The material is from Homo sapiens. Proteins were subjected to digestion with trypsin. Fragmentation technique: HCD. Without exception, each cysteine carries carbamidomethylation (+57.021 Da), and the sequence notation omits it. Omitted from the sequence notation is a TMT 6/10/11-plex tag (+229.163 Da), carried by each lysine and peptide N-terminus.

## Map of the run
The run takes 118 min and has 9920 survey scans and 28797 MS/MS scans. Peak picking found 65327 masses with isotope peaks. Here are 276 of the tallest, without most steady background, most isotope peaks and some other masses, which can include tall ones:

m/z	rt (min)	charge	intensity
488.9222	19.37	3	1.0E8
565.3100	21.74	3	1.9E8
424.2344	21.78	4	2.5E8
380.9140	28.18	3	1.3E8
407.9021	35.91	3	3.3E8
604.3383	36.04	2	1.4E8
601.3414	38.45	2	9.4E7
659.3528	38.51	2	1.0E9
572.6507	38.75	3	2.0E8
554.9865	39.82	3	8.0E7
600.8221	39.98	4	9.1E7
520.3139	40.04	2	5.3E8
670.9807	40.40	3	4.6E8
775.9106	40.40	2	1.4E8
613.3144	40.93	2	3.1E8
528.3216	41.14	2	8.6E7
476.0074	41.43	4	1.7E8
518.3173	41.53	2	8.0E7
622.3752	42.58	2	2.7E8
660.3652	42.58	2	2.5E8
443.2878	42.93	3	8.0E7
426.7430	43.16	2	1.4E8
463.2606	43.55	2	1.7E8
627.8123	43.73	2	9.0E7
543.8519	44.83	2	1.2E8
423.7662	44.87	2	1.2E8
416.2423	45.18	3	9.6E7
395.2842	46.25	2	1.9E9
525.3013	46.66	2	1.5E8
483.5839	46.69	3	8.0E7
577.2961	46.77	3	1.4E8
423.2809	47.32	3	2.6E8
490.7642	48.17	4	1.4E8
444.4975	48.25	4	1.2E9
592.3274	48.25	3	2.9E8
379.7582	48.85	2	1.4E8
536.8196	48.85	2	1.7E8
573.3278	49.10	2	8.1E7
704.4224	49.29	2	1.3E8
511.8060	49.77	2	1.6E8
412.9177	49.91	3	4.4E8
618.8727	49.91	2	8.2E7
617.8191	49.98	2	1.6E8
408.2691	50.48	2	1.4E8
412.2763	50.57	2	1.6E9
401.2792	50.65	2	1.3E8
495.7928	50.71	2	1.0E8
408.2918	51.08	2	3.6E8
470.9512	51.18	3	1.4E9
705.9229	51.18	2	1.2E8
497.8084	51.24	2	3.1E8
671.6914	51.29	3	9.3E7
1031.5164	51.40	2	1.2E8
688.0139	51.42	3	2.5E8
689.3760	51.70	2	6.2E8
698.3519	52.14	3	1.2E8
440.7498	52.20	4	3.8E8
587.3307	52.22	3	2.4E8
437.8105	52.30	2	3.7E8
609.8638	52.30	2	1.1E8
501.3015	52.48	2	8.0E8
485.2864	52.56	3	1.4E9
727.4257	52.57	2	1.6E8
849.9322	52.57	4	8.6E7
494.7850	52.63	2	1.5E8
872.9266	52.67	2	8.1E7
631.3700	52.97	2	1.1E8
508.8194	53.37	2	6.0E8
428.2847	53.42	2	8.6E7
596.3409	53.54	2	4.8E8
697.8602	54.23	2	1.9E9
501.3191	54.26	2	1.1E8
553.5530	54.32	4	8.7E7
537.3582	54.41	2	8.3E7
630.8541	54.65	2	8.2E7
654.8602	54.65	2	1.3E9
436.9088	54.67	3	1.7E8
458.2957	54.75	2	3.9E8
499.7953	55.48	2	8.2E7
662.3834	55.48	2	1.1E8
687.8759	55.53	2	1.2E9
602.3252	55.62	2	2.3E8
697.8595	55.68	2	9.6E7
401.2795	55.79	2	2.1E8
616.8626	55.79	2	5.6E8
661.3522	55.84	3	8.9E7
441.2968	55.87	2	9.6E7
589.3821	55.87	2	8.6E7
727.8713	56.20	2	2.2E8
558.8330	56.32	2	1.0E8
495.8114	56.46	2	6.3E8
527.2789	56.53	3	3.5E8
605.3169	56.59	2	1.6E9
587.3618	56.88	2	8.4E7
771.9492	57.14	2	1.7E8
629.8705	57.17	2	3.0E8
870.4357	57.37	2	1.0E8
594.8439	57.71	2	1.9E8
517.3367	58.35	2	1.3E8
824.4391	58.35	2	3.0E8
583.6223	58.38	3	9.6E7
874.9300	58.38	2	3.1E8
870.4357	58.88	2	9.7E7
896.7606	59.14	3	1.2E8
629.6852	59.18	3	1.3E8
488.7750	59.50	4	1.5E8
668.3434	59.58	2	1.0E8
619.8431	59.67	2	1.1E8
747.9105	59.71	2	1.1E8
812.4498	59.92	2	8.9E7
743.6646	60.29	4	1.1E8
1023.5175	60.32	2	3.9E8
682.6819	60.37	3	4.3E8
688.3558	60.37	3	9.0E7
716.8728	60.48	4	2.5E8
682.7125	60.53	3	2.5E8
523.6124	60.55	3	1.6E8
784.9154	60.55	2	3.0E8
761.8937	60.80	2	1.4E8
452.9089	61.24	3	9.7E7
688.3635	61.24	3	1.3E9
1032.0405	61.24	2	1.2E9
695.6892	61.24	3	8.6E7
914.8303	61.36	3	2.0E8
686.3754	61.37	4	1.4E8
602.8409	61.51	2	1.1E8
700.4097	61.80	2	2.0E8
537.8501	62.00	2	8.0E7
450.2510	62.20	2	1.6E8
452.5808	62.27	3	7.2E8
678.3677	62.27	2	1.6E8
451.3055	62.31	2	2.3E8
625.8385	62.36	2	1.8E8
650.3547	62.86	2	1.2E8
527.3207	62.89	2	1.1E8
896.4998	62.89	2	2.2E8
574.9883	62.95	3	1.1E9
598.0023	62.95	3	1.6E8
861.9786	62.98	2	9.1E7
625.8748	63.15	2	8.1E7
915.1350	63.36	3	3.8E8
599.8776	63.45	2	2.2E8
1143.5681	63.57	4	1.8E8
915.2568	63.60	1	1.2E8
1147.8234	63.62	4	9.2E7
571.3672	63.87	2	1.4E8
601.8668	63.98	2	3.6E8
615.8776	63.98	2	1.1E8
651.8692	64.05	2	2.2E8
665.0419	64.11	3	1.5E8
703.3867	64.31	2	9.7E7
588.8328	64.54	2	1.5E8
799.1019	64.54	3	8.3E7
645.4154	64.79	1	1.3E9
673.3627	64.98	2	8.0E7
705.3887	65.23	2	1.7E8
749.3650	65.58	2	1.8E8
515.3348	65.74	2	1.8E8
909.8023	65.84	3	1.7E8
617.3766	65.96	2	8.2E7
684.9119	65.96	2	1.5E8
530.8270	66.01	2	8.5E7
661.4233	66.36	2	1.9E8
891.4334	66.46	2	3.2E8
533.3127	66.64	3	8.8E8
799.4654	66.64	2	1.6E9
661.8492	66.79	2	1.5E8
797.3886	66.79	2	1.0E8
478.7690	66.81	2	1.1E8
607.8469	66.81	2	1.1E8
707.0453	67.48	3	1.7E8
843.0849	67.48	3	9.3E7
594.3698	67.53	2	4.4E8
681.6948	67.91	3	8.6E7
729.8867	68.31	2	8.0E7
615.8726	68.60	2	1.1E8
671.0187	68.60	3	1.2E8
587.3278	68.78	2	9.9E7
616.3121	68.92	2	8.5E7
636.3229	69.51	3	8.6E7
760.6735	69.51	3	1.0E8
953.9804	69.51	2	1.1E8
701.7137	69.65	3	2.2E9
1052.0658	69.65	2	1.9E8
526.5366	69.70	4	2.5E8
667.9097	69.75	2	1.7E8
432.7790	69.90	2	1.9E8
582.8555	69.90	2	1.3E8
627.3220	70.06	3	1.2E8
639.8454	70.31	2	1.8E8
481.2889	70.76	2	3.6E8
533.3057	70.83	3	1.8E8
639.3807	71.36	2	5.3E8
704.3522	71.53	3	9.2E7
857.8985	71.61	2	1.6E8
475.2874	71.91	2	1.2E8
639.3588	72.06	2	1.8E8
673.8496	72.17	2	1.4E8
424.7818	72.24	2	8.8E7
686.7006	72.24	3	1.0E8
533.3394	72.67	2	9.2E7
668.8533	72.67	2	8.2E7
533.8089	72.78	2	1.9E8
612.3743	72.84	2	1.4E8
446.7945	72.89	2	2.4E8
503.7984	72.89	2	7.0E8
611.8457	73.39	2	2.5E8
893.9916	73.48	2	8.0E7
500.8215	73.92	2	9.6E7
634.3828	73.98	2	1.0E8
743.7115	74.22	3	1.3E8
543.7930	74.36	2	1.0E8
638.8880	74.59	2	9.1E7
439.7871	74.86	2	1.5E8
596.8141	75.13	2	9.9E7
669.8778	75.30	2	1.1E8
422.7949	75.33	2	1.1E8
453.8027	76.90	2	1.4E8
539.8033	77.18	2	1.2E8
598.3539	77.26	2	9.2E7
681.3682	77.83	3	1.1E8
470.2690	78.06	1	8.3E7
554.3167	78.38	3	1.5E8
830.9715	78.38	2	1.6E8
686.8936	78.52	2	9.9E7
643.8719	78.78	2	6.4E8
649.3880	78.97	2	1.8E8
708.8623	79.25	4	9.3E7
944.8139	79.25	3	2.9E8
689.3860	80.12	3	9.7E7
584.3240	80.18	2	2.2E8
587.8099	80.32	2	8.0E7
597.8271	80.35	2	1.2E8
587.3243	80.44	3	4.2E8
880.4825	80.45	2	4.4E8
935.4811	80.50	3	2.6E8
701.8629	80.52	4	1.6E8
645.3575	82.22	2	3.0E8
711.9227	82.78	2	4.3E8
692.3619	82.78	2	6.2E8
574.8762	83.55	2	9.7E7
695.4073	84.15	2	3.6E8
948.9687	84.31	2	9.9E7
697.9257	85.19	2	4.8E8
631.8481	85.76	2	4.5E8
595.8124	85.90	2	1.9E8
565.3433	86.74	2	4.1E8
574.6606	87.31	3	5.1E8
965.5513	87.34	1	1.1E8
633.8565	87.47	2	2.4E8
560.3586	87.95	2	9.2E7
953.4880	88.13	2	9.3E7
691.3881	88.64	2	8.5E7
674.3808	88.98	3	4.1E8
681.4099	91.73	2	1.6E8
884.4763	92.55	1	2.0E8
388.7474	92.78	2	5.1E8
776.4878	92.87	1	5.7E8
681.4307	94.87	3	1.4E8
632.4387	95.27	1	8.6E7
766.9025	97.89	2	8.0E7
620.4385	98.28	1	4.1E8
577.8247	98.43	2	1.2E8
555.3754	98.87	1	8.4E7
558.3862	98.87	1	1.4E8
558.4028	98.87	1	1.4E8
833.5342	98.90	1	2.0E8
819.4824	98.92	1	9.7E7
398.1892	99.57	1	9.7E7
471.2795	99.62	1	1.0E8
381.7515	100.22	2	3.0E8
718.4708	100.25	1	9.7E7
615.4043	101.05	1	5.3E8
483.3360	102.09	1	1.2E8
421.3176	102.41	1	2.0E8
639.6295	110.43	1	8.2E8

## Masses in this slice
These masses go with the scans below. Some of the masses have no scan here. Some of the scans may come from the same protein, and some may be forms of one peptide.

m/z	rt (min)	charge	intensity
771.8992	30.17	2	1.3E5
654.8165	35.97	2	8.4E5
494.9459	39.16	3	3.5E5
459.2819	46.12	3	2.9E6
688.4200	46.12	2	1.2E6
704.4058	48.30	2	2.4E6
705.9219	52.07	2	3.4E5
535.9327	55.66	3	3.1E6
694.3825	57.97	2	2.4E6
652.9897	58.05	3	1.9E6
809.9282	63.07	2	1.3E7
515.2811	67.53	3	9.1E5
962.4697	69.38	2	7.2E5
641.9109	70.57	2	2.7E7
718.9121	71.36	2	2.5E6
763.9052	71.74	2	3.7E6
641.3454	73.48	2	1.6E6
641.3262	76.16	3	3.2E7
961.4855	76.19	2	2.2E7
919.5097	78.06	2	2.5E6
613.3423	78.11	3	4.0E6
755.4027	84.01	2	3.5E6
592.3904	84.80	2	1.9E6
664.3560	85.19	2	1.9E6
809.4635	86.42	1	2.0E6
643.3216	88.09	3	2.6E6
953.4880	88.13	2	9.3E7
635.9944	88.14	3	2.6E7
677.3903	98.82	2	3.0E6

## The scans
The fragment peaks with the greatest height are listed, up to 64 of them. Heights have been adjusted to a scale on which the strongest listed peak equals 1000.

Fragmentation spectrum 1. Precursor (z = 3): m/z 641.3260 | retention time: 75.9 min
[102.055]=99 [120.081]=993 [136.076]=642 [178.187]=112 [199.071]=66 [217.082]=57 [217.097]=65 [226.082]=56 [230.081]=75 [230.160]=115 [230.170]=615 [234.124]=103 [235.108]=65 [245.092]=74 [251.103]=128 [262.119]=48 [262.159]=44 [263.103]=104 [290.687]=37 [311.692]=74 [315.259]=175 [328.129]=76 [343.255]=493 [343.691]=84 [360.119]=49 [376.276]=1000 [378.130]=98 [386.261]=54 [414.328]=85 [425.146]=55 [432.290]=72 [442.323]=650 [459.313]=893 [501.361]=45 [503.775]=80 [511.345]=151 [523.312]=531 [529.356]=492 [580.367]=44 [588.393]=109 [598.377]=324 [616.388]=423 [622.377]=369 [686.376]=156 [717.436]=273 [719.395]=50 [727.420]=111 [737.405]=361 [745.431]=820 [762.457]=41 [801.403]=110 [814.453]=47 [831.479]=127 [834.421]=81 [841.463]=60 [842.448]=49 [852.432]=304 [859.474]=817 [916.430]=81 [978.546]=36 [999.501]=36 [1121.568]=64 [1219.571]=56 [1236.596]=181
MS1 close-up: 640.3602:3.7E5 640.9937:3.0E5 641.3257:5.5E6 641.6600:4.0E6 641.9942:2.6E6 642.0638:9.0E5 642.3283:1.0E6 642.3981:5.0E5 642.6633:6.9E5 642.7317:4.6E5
Proposed sequence: LVSSENFDDYM(ox)K (0.99)
From: Fatty acid-binding protein, adipocyte (FABP4, P15090) (or a close relative)
Peak identities:
376.276  y1
120.081  Imm-F
459.313  y2-CH4SO
745.431  b5
859.474  b6
442.323  b2
136.076  Imm-Y
230.170  cleaved tag
523.312  y2
343.255  b1
529.356  b3
616.388  b4
622.377  y3-CH4SO
737.405  y4-CH4SO
598.377  b4-H2O
852.432  y5-CH4SO
717.436  a5
1236.596  b9
315.259  a1
686.376  y3
511.345  b3-H2O
831.479  a6
230.160  y2-CH4SO^2
727.420  b5-H2O
801.403  y4
588.393  a4
263.103  internal FD
234.124  internal NF-CO
102.055  Imm-E
378.130  internal FDD
414.328  a2
343.691  y3^2
916.430  y5
311.692  y3-CH4SO^2
199.071  internal SE-H2O
235.108  internal FD-CO
1121.568  b8
841.463  b6-H2O
217.082  internal SE
1219.571  b9-NH3
842.448  b6-NH3
262.119  internal NF
501.361  a3
262.159  y2^2
999.501  y6-CH4SO

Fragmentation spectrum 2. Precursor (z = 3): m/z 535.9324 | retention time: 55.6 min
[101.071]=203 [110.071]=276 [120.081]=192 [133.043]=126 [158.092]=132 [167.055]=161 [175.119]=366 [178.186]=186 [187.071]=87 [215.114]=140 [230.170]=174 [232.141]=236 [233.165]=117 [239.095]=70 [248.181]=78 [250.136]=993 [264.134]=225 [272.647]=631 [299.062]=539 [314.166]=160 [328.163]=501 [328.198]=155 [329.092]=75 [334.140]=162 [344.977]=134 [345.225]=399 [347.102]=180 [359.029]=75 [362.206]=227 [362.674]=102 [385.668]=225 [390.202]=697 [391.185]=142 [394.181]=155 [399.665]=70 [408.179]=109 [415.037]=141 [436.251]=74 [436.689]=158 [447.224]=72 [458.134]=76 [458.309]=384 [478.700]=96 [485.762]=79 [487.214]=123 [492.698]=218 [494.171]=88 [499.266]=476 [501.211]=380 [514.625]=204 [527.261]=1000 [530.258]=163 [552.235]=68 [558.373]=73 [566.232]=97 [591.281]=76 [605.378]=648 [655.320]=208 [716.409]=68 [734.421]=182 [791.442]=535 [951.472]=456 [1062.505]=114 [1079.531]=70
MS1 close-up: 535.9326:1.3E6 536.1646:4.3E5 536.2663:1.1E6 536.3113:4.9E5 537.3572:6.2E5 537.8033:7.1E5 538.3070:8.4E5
Proposed sequence: CHQCGEFIIGR (0.99)
From: LIM and senescent cell antigen-like-containing domain protein 1 (LIMS1, P48059) (or a close relative)
Peak identities:
527.261  b2
390.202  b1
605.378  y5
791.442  y7
328.163  b3^2
499.266  a2
951.472  y8
345.225  y3
458.309  y4
501.211  b6^2
175.119  y1
110.071  Imm-H
232.141  y2
362.206  a1
264.134  b2^2
492.698  b6-NH3^2
655.320  b3
101.071  Imm-Q
120.081  Imm-F
734.421  y6
347.102  internal CGE
230.170  cleaved tag
530.258  p-NH3^3
334.140  internal GEF
436.689  b5^2
328.198  y3-NH3
215.114  y2-NH3
158.092  y1-NH3
133.043  Imm-C(cam)
1062.505  y9-NH3
408.179  b4^2
566.232  b7-NH3^2
494.171  internal CGEF
187.071  internal GE
329.092  internal CGE-H2O
447.224  internal GEFI
1079.531  y9
399.665  b4-NH3^2
716.409  y6-H2O

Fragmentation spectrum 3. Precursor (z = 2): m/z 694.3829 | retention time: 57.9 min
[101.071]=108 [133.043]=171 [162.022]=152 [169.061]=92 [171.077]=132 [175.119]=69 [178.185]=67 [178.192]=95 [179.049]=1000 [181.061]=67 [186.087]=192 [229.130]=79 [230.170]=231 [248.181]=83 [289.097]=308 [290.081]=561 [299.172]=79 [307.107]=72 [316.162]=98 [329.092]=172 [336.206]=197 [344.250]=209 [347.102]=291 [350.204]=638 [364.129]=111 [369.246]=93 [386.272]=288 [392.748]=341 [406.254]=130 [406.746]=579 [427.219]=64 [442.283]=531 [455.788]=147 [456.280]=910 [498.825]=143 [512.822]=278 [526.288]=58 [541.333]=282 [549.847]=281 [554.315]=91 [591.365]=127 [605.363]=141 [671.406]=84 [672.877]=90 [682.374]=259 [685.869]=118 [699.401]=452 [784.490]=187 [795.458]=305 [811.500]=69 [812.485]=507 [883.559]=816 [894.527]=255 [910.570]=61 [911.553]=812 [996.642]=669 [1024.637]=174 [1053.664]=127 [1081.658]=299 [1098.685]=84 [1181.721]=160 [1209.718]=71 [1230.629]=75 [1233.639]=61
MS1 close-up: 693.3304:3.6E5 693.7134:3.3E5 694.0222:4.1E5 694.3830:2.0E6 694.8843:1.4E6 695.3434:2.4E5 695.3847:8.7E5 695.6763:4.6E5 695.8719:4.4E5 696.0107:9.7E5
Proposed sequence: RPSEIVIGQC (0.99)
From: Histidine-rich glycoprotein (HRG, P04196)
Peak identities:
179.049  y1
456.280  b6^2
883.559  a6
911.553  b6
996.642  a7
406.746  b5^2
290.081  y2-NH3
812.485  b5
699.401  b4
289.097  y2-H2O
795.458  b5-NH3
1081.658  b8
347.102  y3-NH3
386.272  b1
541.333  b8^2
512.822  b7^2
682.374  b4-NH3
894.527  b6-NH3
230.170  cleaved tag
186.087  internal GQ
784.490  a5
1024.637  b7
133.043  Imm-C(cam)
1181.721  a9
605.363  b9^2
1053.664  a8
685.869  p-NH3^2
364.129  y3
101.071  Imm-Q
671.406  a4
299.172  internal IGQ
307.107  y2
1209.718  b9
427.219  internal PSEI
526.288  internal PSEIV

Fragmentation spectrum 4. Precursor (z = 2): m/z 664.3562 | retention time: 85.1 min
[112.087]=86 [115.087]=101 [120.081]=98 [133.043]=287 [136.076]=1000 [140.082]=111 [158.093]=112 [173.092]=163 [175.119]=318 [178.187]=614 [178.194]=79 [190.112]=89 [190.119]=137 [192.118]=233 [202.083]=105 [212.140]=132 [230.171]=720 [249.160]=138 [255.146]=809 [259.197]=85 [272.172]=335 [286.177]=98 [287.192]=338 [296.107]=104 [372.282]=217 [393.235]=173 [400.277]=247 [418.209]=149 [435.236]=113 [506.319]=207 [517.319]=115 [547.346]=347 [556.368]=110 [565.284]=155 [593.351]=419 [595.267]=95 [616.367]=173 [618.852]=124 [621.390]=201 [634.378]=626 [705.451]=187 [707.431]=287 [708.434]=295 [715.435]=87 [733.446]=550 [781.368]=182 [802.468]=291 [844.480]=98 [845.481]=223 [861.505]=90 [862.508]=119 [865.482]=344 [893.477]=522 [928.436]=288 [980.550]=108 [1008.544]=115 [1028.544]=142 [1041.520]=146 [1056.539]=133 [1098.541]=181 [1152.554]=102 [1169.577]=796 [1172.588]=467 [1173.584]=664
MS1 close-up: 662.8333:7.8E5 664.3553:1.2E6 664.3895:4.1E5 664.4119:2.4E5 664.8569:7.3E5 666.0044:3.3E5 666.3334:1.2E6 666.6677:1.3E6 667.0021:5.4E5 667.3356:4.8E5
Proposed sequence: GLFSVCYPR (0.99)
From: Serine/threonine-protein phosphatase 2A 65 kDa regulatory subunit A alpha isoform (PPP2R1A, P30153) (or a close relative)
Peak identities:
136.076  Imm-Y
255.146  y2-NH3
230.171  cleaved tag
634.378  b4
733.446  b5
893.477  b6
547.346  b3
865.482  a6
287.192  b1
272.172  y2
175.119  y1
928.436  y7
133.043  Imm-C(cam)
400.277  b2
372.282  a2
705.451  a5
781.368  y6
616.367  b4-H2O
418.209  y3-NH3
1041.520  y8
1028.544  a7
1056.539  b7
435.236  y3
158.093  y1-NH3
120.081  Imm-F
595.267  y4
715.435  b5-H2O
112.087  Imm-R-NH3
259.197  a1

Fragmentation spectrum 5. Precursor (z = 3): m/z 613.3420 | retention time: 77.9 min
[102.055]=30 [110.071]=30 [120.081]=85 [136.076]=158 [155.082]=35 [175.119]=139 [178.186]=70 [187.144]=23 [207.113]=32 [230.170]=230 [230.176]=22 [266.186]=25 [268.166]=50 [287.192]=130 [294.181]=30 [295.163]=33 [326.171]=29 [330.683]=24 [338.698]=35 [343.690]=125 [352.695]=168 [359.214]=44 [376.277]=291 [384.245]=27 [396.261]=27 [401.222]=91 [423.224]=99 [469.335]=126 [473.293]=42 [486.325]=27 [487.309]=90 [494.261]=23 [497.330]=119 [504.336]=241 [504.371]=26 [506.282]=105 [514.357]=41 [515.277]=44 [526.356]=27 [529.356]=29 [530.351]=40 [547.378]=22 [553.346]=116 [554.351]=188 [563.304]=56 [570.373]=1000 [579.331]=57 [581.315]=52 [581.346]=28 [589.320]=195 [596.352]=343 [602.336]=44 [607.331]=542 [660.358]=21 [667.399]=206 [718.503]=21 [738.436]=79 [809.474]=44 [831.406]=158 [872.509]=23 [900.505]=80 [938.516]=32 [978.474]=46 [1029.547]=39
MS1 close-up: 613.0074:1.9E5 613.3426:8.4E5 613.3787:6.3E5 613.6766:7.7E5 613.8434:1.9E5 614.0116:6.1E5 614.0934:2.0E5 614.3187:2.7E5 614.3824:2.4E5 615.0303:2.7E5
Proposed sequence: EFTPPVQ(deam)AAYQK (0.99)
From: Hemoglobin subunit beta (HBB, P68871) (or a close relative)
Peak identities:
607.331  b3
376.277  y1
504.336  y2
230.170  cleaved tag
667.399  y3
589.320  b3-H2O
136.076  Imm-Y
506.282  b2
423.224  internal PPVQ(deam)
487.309  y2-NH3
120.081  Imm-F
900.505  b6
738.436  y4
579.331  a3
809.474  y5
359.214  b1
1029.547  b7
938.516  y6
294.181  internal PPV
102.055  Imm-E
326.171  internal PVQ(deam)
486.325  y2-H2O
872.509  a6
494.261  internal PPVQ(deam)A

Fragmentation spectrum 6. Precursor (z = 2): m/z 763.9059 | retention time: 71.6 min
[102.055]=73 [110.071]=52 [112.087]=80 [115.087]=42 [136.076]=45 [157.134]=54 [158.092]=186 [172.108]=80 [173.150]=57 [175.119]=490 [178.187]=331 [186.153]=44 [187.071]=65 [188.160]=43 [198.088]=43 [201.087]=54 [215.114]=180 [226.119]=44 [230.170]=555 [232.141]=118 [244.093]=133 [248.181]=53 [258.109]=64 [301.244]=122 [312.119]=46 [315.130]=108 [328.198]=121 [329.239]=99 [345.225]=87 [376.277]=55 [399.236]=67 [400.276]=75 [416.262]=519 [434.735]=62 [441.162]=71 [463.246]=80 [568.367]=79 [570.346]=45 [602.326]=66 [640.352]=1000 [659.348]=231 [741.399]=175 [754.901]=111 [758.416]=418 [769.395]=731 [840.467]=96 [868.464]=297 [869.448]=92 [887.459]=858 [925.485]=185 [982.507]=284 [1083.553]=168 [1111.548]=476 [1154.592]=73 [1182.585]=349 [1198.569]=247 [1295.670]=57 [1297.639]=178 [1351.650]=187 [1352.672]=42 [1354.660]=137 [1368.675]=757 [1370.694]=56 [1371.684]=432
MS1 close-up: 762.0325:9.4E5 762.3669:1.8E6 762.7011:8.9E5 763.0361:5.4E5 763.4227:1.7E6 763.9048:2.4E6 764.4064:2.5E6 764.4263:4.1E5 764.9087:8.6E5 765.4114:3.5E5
Proposed sequence: VN(-nh3)VDEVGGEALGR (0.70)
From: Hemoglobin subunit beta (HBB, P68871) (or a close relative), if the peptide is right
Peak identities:
640.352  b4
887.459  y9
769.395  b5
230.170  cleaved tag
416.262  y4
175.119  y1
1111.548  b9
758.416  y8
1182.585  b10
868.464  b6
982.507  b8
1198.569  y12
659.348  y7
158.092  y1-NH3
925.485  b7
215.114  y2-NH3
741.399  a5
1083.553  y11-H2O
244.093  internal GGE
301.244  a1
328.198  y3-NH3
232.141  y2
754.901  p-H2O^2
315.130  internal GGEA
329.239  b1
840.467  a6
869.448  y9-H2O
345.225  y3
112.087  Imm-R-NH3
102.055  Imm-E
1154.592  a10
441.162  internal N(-nh3)VDE
399.236  y4-NH3
602.326  y6
187.071  internal GE
258.109  internal GEA
1295.670  b11
201.087  internal EA
312.119  internal N(-nh3)VD

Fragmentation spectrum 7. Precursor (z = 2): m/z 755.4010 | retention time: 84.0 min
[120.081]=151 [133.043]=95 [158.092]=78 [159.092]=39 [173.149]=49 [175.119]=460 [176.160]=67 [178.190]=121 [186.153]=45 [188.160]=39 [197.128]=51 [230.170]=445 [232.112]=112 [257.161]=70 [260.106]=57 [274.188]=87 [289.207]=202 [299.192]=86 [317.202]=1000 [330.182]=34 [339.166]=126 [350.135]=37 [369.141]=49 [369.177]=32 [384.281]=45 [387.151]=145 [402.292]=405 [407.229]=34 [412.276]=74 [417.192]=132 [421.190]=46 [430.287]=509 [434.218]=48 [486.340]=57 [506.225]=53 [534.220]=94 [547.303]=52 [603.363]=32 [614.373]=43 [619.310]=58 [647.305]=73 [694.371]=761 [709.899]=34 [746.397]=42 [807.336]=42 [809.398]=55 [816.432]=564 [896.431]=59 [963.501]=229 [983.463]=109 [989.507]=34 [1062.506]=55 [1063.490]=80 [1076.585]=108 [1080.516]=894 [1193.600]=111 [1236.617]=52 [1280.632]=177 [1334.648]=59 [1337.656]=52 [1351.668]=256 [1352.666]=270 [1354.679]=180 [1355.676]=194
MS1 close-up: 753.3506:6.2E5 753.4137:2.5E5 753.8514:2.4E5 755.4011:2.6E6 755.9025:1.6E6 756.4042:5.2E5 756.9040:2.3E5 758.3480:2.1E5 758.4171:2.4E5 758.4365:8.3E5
Proposed sequence: SIPSSDFLCVR (0.99)
From: Complement C5 (C5, P01031)
Peak identities:
317.202  b1
1080.516  y9
694.371  y5
816.432  b6
430.287  b2
175.119  y1
230.170  cleaved tag
402.292  a2
963.501  b7
289.207  a1
120.081  Imm-F
387.151  internal PSSD
417.192  y3-NH3
232.112  internal CV-CO
1193.600  y10
983.463  y8
1076.585  b8
133.043  Imm-C(cam)
534.220  internal PSSDF
274.188  y2
1063.490  y9-NH3
158.092  y1-NH3
412.276  b2-H2O
647.305  internal PSSDFL
257.161  y2-NH3
896.431  y7
260.106  internal CV
809.398  y6
1062.506  y9-H2O
547.303  y4
1236.617  b9
434.218  y3
421.190  internal FLC
614.373  b4
746.397  p-H2O^2
350.135  internal SDF

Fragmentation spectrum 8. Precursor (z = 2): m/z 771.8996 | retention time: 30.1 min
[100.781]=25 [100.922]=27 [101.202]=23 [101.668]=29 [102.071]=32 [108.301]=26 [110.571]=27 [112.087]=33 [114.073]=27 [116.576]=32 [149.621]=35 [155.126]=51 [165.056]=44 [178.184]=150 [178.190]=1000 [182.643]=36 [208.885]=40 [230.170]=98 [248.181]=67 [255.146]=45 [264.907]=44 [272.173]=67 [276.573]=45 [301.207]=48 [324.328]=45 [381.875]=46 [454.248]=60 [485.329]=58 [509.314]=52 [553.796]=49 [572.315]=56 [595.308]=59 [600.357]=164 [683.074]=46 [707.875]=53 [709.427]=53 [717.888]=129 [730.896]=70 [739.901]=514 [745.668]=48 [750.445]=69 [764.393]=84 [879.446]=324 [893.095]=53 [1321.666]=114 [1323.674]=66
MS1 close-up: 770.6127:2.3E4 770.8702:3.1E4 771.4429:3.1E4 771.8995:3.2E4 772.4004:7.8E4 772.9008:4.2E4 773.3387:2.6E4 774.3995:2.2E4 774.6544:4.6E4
Proposed sequence: ALADHSM(ox)AQTPR (0.90)
From: Signal recognition particle receptor subunit alpha (SRPRA, P08240)
Peak identities:
739.901  p-CH4SO^2
879.446  y8-CH4SO
600.357  b4
230.170  cleaved tag
272.173  y2
485.329  b3
572.315  y5
301.207  b1
255.146  y2-NH3
112.087  Imm-R-NH3

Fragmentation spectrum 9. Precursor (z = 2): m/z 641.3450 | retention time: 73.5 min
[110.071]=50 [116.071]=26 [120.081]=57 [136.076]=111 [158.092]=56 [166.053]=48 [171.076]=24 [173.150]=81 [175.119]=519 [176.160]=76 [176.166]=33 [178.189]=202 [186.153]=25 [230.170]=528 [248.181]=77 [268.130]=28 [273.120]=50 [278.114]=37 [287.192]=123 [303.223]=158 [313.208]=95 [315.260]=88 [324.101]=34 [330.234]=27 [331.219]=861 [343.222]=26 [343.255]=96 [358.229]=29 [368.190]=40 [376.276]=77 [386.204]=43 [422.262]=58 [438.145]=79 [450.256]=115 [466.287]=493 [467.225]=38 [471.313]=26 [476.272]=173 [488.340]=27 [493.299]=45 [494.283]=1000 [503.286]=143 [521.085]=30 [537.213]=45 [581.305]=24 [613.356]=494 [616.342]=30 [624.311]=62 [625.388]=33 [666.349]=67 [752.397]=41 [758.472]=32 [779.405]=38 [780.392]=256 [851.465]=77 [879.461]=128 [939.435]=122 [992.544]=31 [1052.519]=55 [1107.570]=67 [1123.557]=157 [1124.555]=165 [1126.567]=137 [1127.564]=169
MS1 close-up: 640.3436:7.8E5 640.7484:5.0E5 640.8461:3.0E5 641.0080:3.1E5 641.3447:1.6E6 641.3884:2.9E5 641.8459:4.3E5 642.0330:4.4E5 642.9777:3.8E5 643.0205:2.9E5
Proposed sequence: ICYNVLDR (0.99)
From: Acetyl-coenzyme A synthetase, cytoplasmic (ACSS2, Q9NR19)
Peak identities:
230.170  cleaved tag
175.119  y1
780.392  b4
503.286  b2
879.461  b5
939.435  y7
136.076  Imm-Y
343.255  b1
315.260  a1
438.145  internal CYN
851.465  a5
666.349  b3
1107.570  b7
158.092  y1-NH3
273.120  y2-NH3
537.213  internal CYNV
386.204  y3-NH3
752.397  a4
779.405  y6
992.544  b6
616.342  y5

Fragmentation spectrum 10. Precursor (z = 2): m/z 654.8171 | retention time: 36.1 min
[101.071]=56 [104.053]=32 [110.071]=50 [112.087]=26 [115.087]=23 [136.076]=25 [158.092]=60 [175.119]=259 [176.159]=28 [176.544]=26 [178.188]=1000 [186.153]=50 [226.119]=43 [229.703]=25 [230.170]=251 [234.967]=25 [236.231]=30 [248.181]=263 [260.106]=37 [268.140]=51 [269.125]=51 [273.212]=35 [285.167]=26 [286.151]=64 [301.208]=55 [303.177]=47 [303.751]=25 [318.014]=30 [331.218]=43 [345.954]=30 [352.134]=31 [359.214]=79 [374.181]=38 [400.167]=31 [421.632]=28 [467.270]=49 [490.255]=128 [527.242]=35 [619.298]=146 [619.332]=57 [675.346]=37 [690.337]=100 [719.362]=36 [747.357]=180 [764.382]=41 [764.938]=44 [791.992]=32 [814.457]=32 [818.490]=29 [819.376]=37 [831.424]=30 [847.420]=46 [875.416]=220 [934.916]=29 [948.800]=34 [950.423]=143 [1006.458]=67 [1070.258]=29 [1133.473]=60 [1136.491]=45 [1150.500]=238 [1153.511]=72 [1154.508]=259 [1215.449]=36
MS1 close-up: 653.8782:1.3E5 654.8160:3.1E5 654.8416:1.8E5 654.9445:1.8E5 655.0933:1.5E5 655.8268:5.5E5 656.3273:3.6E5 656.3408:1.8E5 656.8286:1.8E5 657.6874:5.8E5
Proposed sequence: EMEQQMQR (0.99)
From: Carnitine O-palmitoyltransferase 1, liver isoform (CPT1A, P50416)
Peak identities:
175.119  y1
230.170  cleaved tag
875.416  b5
747.357  b4
619.298  b3
950.423  y7
490.255  b2
690.337  y5
359.214  b1
1006.458  b6
286.151  y2-NH3
158.092  y1-NH3
101.071  Imm-Q
303.177  y2
847.420  a5
331.218  a1
819.376  y6
719.362  a4
104.053  Imm-M
112.087  Imm-R-NH3
285.167  y2-H2O

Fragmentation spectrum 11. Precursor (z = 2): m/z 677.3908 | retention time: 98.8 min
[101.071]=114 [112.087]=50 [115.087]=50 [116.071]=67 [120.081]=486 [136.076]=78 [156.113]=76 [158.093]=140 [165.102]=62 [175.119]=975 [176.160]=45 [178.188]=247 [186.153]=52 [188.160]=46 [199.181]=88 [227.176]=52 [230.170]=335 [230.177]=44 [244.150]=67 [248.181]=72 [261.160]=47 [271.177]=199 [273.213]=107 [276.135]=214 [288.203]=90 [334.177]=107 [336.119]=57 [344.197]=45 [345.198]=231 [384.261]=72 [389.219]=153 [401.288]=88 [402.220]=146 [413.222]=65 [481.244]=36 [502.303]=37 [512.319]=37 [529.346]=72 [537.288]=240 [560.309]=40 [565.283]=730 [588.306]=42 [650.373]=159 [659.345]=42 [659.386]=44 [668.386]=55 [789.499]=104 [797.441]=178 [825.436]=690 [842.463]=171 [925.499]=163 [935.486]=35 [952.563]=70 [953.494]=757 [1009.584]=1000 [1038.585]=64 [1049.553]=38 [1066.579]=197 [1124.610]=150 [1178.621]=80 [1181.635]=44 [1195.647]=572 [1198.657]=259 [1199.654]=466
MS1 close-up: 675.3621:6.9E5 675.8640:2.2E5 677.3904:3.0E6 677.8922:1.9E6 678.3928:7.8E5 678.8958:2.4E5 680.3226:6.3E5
Proposed sequence: DGYLFQLLR (0.99)
From: Histidine-rich glycoprotein (HRG, P04196)
Peak identities:
1009.584  y8
175.119  y1
953.494  b6
565.283  b3
825.436  b5
120.081  Imm-F
230.170  cleaved tag
537.288  a3
345.198  b1
276.135  internal FQ
271.177  y2-NH3
1066.579  b7
797.441  a5
925.499  a6
389.219  internal LFQ
402.220  b2
158.093  y1-NH3
101.071  Imm-Q
334.177  internal GYL
789.499  y6
288.203  y2
401.288  y3
199.181  internal LL-CO
136.076  Imm-Y
529.346  y4
384.261  y3-NH3
952.563  y7
1038.585  a7
668.386  p-H2O^2
227.176  internal LL
112.087  Imm-R-NH3
261.160  internal LF
659.386  y5-NH3
1049.553  b7-NH3
512.319  y4-NH3
502.303  internal LFQL
481.244  internal GYLF
935.486  b6-H2O

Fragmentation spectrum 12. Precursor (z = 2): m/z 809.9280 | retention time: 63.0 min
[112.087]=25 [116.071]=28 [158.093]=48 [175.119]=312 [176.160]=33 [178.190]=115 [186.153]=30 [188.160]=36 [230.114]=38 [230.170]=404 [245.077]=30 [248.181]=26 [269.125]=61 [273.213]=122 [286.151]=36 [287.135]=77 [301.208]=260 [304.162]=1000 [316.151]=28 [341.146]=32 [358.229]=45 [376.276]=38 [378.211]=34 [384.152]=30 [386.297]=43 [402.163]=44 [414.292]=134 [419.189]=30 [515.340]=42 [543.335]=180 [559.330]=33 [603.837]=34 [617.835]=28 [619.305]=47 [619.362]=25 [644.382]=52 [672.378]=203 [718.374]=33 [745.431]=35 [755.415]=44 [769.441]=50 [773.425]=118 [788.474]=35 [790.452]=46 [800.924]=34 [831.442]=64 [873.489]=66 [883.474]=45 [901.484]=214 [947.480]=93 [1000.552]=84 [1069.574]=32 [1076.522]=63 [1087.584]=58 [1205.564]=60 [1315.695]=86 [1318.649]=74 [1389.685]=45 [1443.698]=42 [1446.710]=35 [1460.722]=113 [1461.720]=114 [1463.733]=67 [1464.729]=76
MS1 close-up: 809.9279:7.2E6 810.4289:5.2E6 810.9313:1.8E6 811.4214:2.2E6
Proposed sequence: ALEETQVSLDER (0.99)
From: Multimerin-2 (MMRN2, Q9H8L6)
Peak identities:
304.162  y2
230.170  cleaved tag
175.119  y1
301.208  b1
901.484  b6
672.378  b4
543.335  b3
414.292  b2
273.213  a1
773.425  b5
947.480  y8
1315.695  b10
1000.552  b7
287.135  y2-NH3
1318.649  y11
873.489  a6
1076.522  y9
1205.564  y10
1087.584  b8
644.382  a4
158.093  y1-NH3
619.305  y5
883.474  b6-H2O
402.163  y3-NH3
755.415  b5-H2O
386.297  a2
515.340  a3
230.114  internal TQ
286.151  y2-H2O
745.431  a5
800.924  p-H2O^2
718.374  y6
1069.574  b8-H2O
245.077  internal DE
419.189  y3
316.151  internal SLD
112.087  Imm-R-NH3

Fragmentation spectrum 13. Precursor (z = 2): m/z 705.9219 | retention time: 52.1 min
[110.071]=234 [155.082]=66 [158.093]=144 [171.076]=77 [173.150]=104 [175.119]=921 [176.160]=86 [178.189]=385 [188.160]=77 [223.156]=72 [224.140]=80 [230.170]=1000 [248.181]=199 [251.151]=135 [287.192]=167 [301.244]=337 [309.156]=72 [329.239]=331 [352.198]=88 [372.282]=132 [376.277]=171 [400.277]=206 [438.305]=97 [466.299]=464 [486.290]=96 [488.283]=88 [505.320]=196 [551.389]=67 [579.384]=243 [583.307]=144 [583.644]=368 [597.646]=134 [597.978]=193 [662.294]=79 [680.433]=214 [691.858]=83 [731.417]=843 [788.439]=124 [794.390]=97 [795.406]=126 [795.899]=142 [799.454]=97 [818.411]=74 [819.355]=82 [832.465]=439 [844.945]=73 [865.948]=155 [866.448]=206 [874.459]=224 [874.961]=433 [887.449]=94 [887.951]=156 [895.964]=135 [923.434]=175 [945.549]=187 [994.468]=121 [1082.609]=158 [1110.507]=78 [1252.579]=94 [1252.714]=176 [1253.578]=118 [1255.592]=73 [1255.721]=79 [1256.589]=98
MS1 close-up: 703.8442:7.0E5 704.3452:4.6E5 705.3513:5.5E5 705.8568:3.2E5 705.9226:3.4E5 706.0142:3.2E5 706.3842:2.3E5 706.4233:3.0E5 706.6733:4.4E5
Proposed sequence: VHLTPEEK (0.99)
From: Hemoglobin subunit beta (HBB, P68871) (or a close relative)
Peak identities:
230.170  cleaved tag
731.417  y4
466.299  b2
832.465  y5
301.244  a1
329.239  b1
579.384  b3
110.071  Imm-H
680.433  b4
505.320  y2
945.549  y6
376.277  y1
1082.609  y7
438.305  a2
352.198  internal HLT
551.389  a3

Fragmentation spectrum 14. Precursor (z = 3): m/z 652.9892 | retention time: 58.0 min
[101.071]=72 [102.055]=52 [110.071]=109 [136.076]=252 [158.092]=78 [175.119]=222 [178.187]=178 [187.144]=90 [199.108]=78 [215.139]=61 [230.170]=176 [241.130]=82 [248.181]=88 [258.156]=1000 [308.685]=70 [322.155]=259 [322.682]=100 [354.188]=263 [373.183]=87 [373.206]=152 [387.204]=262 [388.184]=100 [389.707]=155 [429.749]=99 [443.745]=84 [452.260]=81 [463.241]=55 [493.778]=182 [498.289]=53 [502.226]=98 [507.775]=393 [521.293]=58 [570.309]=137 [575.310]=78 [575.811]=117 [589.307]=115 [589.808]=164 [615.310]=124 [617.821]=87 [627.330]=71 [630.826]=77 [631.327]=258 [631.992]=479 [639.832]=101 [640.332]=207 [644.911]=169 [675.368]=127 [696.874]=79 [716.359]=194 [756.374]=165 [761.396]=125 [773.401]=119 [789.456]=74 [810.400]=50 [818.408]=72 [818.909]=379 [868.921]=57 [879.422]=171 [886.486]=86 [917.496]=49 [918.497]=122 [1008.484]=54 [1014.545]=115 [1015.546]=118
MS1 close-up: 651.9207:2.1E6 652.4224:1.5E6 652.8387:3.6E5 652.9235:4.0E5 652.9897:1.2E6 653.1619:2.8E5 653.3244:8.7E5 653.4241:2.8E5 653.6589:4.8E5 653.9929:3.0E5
Proposed sequence: REEELQYTLEDM(ox)R (0.99)
From: Multimerin-2 (MMRN2, Q9H8L6)
Peak identities:
258.156  y2-CH4SO
507.775  b6^2
387.204  b4^2
322.155  y2
136.076  Imm-Y
175.119  y1
716.359  y6-CH4SO
230.170  cleaved tag
879.422  y7-CH4SO
756.374  b4-NH3
589.808  b7^2 13C
615.310  y5-CH4SO
773.401  b4
1015.546  b6 13C
1014.545  b6
589.307  b7^2
639.832  b8^2
322.682  b3^2
502.226  y4-CH4SO
187.144  internal TL-CO
373.183  y3-CH4SO
886.486  b5
443.745  b5^2
158.092  y1-NH3
630.826  b8-H2O^2
818.408  b11^2
101.071  Imm-Q
627.330  b3-NH3
215.139  internal TL
498.289  b2-NH3
102.055  Imm-E

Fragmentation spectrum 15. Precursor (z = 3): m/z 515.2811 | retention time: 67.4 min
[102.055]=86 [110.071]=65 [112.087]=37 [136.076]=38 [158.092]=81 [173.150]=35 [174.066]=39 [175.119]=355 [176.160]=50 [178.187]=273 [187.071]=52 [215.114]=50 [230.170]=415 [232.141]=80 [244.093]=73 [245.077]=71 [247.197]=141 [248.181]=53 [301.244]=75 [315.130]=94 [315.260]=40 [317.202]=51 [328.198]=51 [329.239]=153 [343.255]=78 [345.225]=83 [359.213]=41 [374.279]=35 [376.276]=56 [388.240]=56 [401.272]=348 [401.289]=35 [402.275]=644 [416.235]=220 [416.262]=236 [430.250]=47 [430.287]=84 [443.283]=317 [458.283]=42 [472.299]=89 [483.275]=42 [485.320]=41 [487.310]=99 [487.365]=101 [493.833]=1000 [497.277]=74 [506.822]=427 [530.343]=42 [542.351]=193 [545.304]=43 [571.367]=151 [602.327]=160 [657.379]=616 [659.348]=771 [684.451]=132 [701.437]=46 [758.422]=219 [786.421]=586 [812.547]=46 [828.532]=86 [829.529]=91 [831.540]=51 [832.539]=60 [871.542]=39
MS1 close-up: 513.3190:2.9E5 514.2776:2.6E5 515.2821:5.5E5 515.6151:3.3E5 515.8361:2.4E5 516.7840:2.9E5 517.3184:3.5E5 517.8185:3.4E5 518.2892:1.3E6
Proposed sequence: VNVDEVGGEALGR (0.99)
From: Hemoglobin subunit beta (HBB, P68871) (or a close relative)
Peak identities:
659.348  y7
657.379  b4
786.421  b5
230.170  cleaved tag
175.119  y1
443.283  b2
416.262  y4
758.422  y8
542.351  b3
602.327  y6
329.239  b1
315.130  internal GGEA
102.055  Imm-E
345.225  y3
158.092  y1-NH3
232.141  y2
301.244  a1
244.093  internal GGE
245.077  internal DE
187.071  internal GE
328.198  y3-NH3
215.114  y2-NH3
545.304  y5
112.087  Imm-R-NH3

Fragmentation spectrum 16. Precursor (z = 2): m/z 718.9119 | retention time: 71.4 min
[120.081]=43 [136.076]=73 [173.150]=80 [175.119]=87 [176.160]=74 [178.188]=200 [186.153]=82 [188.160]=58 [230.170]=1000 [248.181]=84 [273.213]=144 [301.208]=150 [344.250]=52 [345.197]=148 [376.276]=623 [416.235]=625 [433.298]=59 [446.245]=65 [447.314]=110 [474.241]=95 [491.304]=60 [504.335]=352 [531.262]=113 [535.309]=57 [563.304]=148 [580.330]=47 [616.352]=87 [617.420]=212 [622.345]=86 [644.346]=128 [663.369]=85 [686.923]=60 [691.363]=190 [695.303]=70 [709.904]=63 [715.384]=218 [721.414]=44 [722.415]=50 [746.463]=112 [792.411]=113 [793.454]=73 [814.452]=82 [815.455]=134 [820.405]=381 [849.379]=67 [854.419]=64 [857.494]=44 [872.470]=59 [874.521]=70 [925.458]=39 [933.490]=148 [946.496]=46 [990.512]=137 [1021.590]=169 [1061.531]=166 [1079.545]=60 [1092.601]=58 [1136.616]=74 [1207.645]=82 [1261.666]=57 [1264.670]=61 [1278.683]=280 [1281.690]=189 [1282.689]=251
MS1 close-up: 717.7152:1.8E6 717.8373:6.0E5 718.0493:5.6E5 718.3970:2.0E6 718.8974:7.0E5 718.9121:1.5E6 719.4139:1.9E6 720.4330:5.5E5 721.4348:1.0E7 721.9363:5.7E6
Proposed sequence: ADFQELGAK (0.99)
From: Multimerin-2 (MMRN2, Q9H8L6)
Peak identities:
230.170  cleaved tag
416.235  b2
376.276  y1
820.405  b5
504.335  y3
617.420  y4
691.363  b4
1021.590  y7
301.208  b1
563.304  b3
933.490  b6
273.213  a1
990.512  b7
792.411  a5
746.463  y5
447.314  y2
663.369  a4
1136.616  y8
874.521  y6
709.904  p-H2O^2
535.309  a3
857.494  y6-NH3
120.081  Imm-F
Another precursor seems to contribute: DEGLAVMDK, 2+, precursor 718.40. Ions: b2 474.241, y2 491.304, b3 531.262, y3 622.345, b4 644.346, b5 715.384, y4 721.414, b6 814.452

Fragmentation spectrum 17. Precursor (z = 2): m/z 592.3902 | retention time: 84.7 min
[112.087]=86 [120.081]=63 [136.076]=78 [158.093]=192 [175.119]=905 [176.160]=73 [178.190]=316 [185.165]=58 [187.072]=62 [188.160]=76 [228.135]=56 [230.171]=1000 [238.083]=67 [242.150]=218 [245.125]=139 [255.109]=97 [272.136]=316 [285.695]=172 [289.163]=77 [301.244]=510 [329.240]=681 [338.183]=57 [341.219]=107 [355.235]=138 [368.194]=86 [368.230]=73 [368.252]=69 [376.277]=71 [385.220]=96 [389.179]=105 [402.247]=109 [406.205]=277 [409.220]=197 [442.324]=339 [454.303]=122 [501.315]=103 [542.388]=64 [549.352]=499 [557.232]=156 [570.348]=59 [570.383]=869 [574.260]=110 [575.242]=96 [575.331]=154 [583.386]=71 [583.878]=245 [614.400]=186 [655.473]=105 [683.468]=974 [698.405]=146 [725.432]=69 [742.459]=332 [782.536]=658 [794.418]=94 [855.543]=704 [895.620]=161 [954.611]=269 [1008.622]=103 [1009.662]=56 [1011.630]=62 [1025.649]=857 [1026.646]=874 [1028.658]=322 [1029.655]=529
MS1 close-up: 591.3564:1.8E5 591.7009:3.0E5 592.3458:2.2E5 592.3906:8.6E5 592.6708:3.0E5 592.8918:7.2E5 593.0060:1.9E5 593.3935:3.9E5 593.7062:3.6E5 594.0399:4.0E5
Proposed sequence: VIQIVINR (0.99)
From: AP-2 complex subunit alpha-2 (AP2A2, O94973)
Peak identities:
230.171  cleaved tag
683.468  b4
175.119  y1
570.383  b3
855.543  y7
329.240  b1
782.536  b5
301.244  a1
442.324  b2
742.459  y6
272.136  y2-NH3
583.878  p-NH3^2
242.150  internal IQ
158.093  y1-NH3
614.400  y5
895.620  b6
355.235  internal IQI
454.303  internal IQIV
402.247  y3
341.219  internal QIV
655.473  a4
501.315  y4
385.220  y3-NH3
112.087  Imm-R-NH3
289.163  y2
583.386  p-H2O^2
725.432  y6-NH3
542.388  a3
1009.662  b7
228.135  internal IN

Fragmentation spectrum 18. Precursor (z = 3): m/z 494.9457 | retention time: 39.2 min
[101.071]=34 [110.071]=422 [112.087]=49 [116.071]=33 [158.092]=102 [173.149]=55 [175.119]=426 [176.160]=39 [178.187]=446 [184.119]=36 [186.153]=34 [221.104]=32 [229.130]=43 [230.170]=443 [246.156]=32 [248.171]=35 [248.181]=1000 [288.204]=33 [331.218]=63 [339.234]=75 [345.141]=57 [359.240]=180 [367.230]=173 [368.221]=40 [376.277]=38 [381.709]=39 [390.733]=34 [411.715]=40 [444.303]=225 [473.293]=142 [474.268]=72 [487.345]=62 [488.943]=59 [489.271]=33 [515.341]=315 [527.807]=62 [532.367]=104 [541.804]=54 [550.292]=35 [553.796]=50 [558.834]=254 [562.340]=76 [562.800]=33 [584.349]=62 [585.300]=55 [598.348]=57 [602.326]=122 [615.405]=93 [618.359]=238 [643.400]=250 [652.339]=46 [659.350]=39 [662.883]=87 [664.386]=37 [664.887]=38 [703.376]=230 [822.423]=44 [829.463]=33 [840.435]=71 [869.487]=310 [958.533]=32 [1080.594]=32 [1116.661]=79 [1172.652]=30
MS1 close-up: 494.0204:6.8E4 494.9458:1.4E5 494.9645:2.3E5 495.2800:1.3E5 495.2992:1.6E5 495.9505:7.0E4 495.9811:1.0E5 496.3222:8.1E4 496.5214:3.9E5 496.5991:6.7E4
Proposed sequence: TLAQHTQDIAR (0.99)
From: EMILIN-3 (EMILIN3, Q9NT22)
Peak identities:
230.170  cleaved tag
175.119  y1
110.071  Imm-H
515.341  b3
643.400  b4
703.376  y6
444.303  b2
359.240  y3
602.326  y5
158.092  y1-NH3
615.405  a4
474.268  y4
840.435  y7
331.218  b1
487.345  a3
488.943  p-H2O^3
345.141  internal TQD
585.300  y5-NH3
553.796  b8-H2O^2
112.087  Imm-R-NH3
822.423  y7-H2O
229.130  y2-NH3
411.715  y7-H2O^2
390.733  b5^2
101.071  Imm-Q
489.271  p-NH3^3
562.800  b8^2
246.156  y2

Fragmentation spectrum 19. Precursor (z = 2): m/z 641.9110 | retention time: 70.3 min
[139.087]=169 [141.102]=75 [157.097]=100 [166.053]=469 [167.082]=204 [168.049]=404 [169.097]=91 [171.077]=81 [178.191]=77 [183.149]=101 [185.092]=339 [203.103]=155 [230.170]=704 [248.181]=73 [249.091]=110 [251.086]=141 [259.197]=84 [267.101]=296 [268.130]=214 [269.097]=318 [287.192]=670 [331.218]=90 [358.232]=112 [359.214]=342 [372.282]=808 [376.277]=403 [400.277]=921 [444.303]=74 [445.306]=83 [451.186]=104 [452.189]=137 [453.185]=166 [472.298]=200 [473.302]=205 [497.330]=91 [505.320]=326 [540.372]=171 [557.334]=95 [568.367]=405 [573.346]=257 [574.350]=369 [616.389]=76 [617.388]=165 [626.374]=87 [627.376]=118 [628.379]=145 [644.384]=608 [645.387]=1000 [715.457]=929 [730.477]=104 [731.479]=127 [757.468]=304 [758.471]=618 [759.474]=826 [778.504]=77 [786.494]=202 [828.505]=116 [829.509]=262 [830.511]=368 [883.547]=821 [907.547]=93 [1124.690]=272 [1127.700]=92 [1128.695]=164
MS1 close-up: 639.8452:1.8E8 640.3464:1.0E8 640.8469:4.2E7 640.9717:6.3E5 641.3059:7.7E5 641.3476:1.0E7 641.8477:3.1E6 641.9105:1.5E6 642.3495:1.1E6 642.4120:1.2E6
Proposed sequence: GLPAPIEK (0.95)
From: Immunoglobulin heavy constant gamma 2 (IGHG2, P01859) (or a close relative)
Peak identities:
715.457  y4
400.277  b2
883.547  y6
372.282  a2
230.170  cleaved tag
287.192  b1
568.367  b4
376.277  y1
505.320  y2
786.494  y5
540.372  a4
358.232  y4^2
907.547  b7
497.330  b3
259.197  a1
778.504  b6

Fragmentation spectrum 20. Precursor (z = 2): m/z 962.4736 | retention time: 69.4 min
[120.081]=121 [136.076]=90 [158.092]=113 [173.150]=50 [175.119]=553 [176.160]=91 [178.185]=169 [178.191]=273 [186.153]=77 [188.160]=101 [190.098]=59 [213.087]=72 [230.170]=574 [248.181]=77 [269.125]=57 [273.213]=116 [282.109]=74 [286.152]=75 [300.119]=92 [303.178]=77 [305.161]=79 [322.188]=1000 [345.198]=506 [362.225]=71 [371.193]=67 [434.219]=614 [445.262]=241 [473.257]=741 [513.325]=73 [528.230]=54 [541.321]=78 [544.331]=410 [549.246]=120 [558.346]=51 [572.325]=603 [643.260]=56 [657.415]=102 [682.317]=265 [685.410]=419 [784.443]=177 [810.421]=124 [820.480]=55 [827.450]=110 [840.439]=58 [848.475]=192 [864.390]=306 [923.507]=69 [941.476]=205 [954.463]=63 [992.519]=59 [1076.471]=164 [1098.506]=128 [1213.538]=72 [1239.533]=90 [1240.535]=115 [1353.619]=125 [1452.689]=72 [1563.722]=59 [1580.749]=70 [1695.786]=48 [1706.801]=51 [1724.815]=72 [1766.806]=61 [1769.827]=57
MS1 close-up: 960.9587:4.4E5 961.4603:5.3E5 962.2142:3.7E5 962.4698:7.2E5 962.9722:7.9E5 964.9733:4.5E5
Proposed sequence: DQVIYPDSVEDMQR (0.99)
From: ATP-binding cassette sub-family D member 1 (ABCD1, P33897)
Peak identities:
473.257  b2
434.219  y3
572.325  b3
230.170  cleaved tag
175.119  y1
345.198  b1
685.410  b4
544.331  a3
864.390  y7
445.262  a2
848.475  b5
1076.471  y9
549.246  y4
1240.535  y10 13C
158.092  y1-NH3
657.415  a4
300.119  internal PDS
1239.533  y10
136.076  Imm-Y
303.178  y2
286.152  y2-NH3
282.109  internal PDS-H2O
213.087  internal PD
643.260  internal PDSVED
820.480  a5
528.230  internal PDSVE

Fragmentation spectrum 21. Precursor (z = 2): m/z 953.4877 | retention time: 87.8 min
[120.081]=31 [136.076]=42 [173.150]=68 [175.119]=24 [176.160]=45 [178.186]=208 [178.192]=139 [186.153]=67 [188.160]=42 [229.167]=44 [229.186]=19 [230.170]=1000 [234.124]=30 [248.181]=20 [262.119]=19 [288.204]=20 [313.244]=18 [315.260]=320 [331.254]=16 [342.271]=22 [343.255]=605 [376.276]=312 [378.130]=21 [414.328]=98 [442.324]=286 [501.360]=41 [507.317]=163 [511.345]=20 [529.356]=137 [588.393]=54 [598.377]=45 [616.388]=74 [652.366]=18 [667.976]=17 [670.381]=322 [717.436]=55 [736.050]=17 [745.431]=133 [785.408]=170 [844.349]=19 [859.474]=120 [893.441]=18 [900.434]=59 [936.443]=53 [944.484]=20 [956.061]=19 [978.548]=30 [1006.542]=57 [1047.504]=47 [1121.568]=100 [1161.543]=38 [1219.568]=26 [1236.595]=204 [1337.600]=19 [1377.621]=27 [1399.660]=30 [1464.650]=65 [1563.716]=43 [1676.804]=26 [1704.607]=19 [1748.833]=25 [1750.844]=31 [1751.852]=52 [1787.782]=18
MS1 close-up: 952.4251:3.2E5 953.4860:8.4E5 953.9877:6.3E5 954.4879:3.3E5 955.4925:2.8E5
Relative to scan 1, the neutral mass is about 16.00 Da lighter. Recurring here: scan 1's b2, b3, b4, b5, b6, b8, b9 and y1. Moved by the same mass: scan 1's y2 to 507.317, y3 to 670.381, y4 to 785.408, y5 to 900.434.
Proposed sequence: LVSSENFDDYMK (0.99)
From: Fatty acid-binding protein, adipocyte (FABP4, P15090) (or a close relative)
Peak identities:
230.170  cleaved tag
343.255  b1
670.381  y3
315.260  a1
376.276  y1
442.324  b2
1236.595  b9
785.408  y4
507.317  y2
529.356  b3
745.431  b5
859.474  b6
1121.568  b8
414.328  a2
616.388  b4
1464.650  y10
900.434  y5
1006.542  b7
717.436  a5
588.393  a4
1047.504  y6
598.377  b4-H2O
1563.716  y11
136.076  Imm-Y
501.360  a3
1161.543  y7
120.081  Imm-F
234.124  internal NF-CO
1399.660  b10
978.548  a7
1377.621  y9
1219.568  b9-NH3
378.130  internal FDD
511.345  b3-H2O
944.484  p-H2O^2
262.119  internal NF
652.366  y3-H2O

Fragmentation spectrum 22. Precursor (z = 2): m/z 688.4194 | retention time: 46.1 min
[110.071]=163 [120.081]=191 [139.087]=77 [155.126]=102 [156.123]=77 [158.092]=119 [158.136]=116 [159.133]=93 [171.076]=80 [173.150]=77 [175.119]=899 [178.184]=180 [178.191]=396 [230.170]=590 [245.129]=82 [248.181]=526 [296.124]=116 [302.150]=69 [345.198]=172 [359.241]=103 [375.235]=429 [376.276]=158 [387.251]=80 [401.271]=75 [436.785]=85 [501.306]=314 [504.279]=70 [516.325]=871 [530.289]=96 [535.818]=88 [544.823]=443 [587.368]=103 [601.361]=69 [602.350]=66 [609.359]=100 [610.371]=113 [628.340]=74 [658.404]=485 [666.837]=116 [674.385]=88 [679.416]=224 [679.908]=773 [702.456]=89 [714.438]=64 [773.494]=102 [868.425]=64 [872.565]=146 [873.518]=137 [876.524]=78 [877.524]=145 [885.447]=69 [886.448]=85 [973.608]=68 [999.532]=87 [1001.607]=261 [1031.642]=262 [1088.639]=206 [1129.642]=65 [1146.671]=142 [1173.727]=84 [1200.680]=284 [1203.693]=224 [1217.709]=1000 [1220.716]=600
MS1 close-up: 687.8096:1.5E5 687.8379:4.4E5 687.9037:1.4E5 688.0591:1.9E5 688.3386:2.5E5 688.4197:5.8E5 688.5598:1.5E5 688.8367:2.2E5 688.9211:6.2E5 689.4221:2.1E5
Proposed sequence: DKAVESLR (0.99)
From: Serine/threonine-protein phosphatase 2A 65 kDa regulatory subunit A alpha isoform (PPP2R1A, P30153) (or a close relative)
Peak identities:
175.119  y1
516.325  y7^2
679.908  p-NH3^2
230.170  cleaved tag
544.823  b6^2
375.235  y3
501.306  b5^2
1031.642  y7
1001.607  b5
679.416  p-H2O^2
1088.639  b6
345.198  b1
872.565  b4
158.092  y1-NH3
773.494  b3
702.456  b2
674.385  y6
535.818  b6-H2O^2
436.785  b4^2
504.279  y4
601.361  b7^2
973.608  a5

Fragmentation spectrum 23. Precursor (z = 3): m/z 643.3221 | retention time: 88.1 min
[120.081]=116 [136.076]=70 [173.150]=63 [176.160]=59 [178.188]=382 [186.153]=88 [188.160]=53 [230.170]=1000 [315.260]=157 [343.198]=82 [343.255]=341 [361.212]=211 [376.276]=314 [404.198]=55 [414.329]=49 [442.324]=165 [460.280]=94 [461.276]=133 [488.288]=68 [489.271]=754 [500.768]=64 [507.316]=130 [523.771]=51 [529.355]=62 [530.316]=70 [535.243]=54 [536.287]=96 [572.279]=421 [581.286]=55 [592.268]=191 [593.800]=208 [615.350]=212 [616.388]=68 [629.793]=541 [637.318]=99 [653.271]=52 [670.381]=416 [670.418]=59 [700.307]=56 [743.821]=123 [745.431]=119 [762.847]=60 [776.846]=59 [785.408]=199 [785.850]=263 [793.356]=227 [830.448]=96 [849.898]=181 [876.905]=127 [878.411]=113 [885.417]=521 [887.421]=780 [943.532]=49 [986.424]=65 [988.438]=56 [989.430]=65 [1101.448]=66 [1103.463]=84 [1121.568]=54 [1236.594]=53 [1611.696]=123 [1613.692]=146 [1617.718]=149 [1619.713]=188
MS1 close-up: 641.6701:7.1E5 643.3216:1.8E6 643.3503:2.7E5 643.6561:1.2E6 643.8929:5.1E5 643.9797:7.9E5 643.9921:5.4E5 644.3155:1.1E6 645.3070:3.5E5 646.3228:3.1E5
Relative to scan 21, the neutral mass is about 21.98 Da heavier. The peaks in common include scan 21's b2, b3, b4, b5, y1, y2, y3 and y4.
Proposed sequence: LVSSENFDDYMK with a sodium ion in place of a proton (+21.982 Da); the site is not settled (0.90)
From: Fatty acid-binding protein, adipocyte (FABP4, P15090) (or a close relative)
Peak identities:
230.170  cleaved tag
670.381  y3
343.255  b1
376.276  y1
793.356  y11^2
785.408  y4
592.268  y7^2
442.324  b2
315.260  a1
507.316  y2
743.821  y10^2
745.431  b5
120.081  Imm-F
637.318  p-H2O^3
136.076  Imm-Y
616.388  b4
529.355  b3
700.307  y9^2
535.243  y6^2
414.329  a2

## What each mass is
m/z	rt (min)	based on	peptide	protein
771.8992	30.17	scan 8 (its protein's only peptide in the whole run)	ALADHSM(ox)AQTPR	SRPRA (rests on one peptide)
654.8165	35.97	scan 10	EMEQQMQR	CPT1A
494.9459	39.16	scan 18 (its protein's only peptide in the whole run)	TLAQHTQDIAR	EMILIN3 (rests on one peptide)
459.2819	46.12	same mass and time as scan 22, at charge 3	DKAVESLR	PPP2R1A (or a close relative)
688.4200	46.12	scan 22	DKAVESLR	PPP2R1A (or a close relative)
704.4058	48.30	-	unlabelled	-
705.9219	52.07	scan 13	VHLTPEEK	HBB (or a close relative)
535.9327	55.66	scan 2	CHQCGEFIIGR	LIMS1 (or a close relative)
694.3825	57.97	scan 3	RPSEIVIGQC	HRG
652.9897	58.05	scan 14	REEELQYTLEDM(ox)R	MMRN2
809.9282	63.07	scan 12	ALEETQVSLDER	MMRN2
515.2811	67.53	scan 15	VNVDEVGGEALGR	HBB (or a close relative)
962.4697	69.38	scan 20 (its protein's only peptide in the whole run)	DQVIYPDSVEDMQR	ABCD1 (rests on one peptide)
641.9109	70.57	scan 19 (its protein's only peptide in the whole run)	GLPAPIEK	IGHG2 (or a close relative) (rests on one peptide)
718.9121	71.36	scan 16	ADFQELGAK	MMRN2
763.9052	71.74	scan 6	VN(-nh3)VDEVGGEALGR (uncertain)	HBB (or a close relative), if the peptide is right
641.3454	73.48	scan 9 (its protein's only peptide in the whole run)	ICYNVLDR	ACSS2 (rests on one peptide)
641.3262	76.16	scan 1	LVSSENFDDYM(ox)K	FABP4 (or a close relative)
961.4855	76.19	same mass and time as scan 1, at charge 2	LVSSENFDDYM(ox)K	FABP4 (or a close relative)
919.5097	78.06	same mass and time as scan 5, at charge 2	EFTPPVQ(deam)AAYQK	HBB (or a close relative)
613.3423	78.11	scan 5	EFTPPVQ(deam)AAYQK	HBB (or a close relative)
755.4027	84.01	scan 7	SIPSSDFLCVR	C5
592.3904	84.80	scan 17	VIQIVINR	AP2A2
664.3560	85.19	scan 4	GLFSVCYPR	PPP2R1A (or a close relative)
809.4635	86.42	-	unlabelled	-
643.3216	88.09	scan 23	LVSSENFDDYMK plus a sodium ion in place of a proton (+21.982 Da), site not determined	FABP4 (or a close relative)
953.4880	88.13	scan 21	LVSSENFDDYMK	FABP4 (or a close relative)
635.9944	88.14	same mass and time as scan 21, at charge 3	LVSSENFDDYMK	FABP4 (or a close relative)
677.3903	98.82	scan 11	DGYLFQLLR	HRG

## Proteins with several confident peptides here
- Scans 3 and 11: 2 peptides of Histidine-rich glycoprotein (HRG, P04196). These scans cover residues 44-52 and 96-105 of its 525 residues.
- Scans 4 and 22: 2 peptides of Serine/threonine-protein phosphatase 2A 65 kDa regulatory subunit A alpha isoform (PPP2R1A, P30153). These scans cover residues 106-113 and 149-157 of its 589 residues. Each could also come from a close relative.
- Scans 5, 13 and 15: 3 peptides of Hemoglobin subunit beta (HBB, P68871). These scans cover residues 2-9, 19-31 and 122-133 of its 147 residues. 1 of the peptides could also come from a close relative. Scan 6 may belong here too.
- Scans 12, 14 and 16: 3 peptides of Multimerin-2 (MMRN2, Q9H8L6). These scans cover residues 284-292, 390-402 and 514-525 of its 949 residues.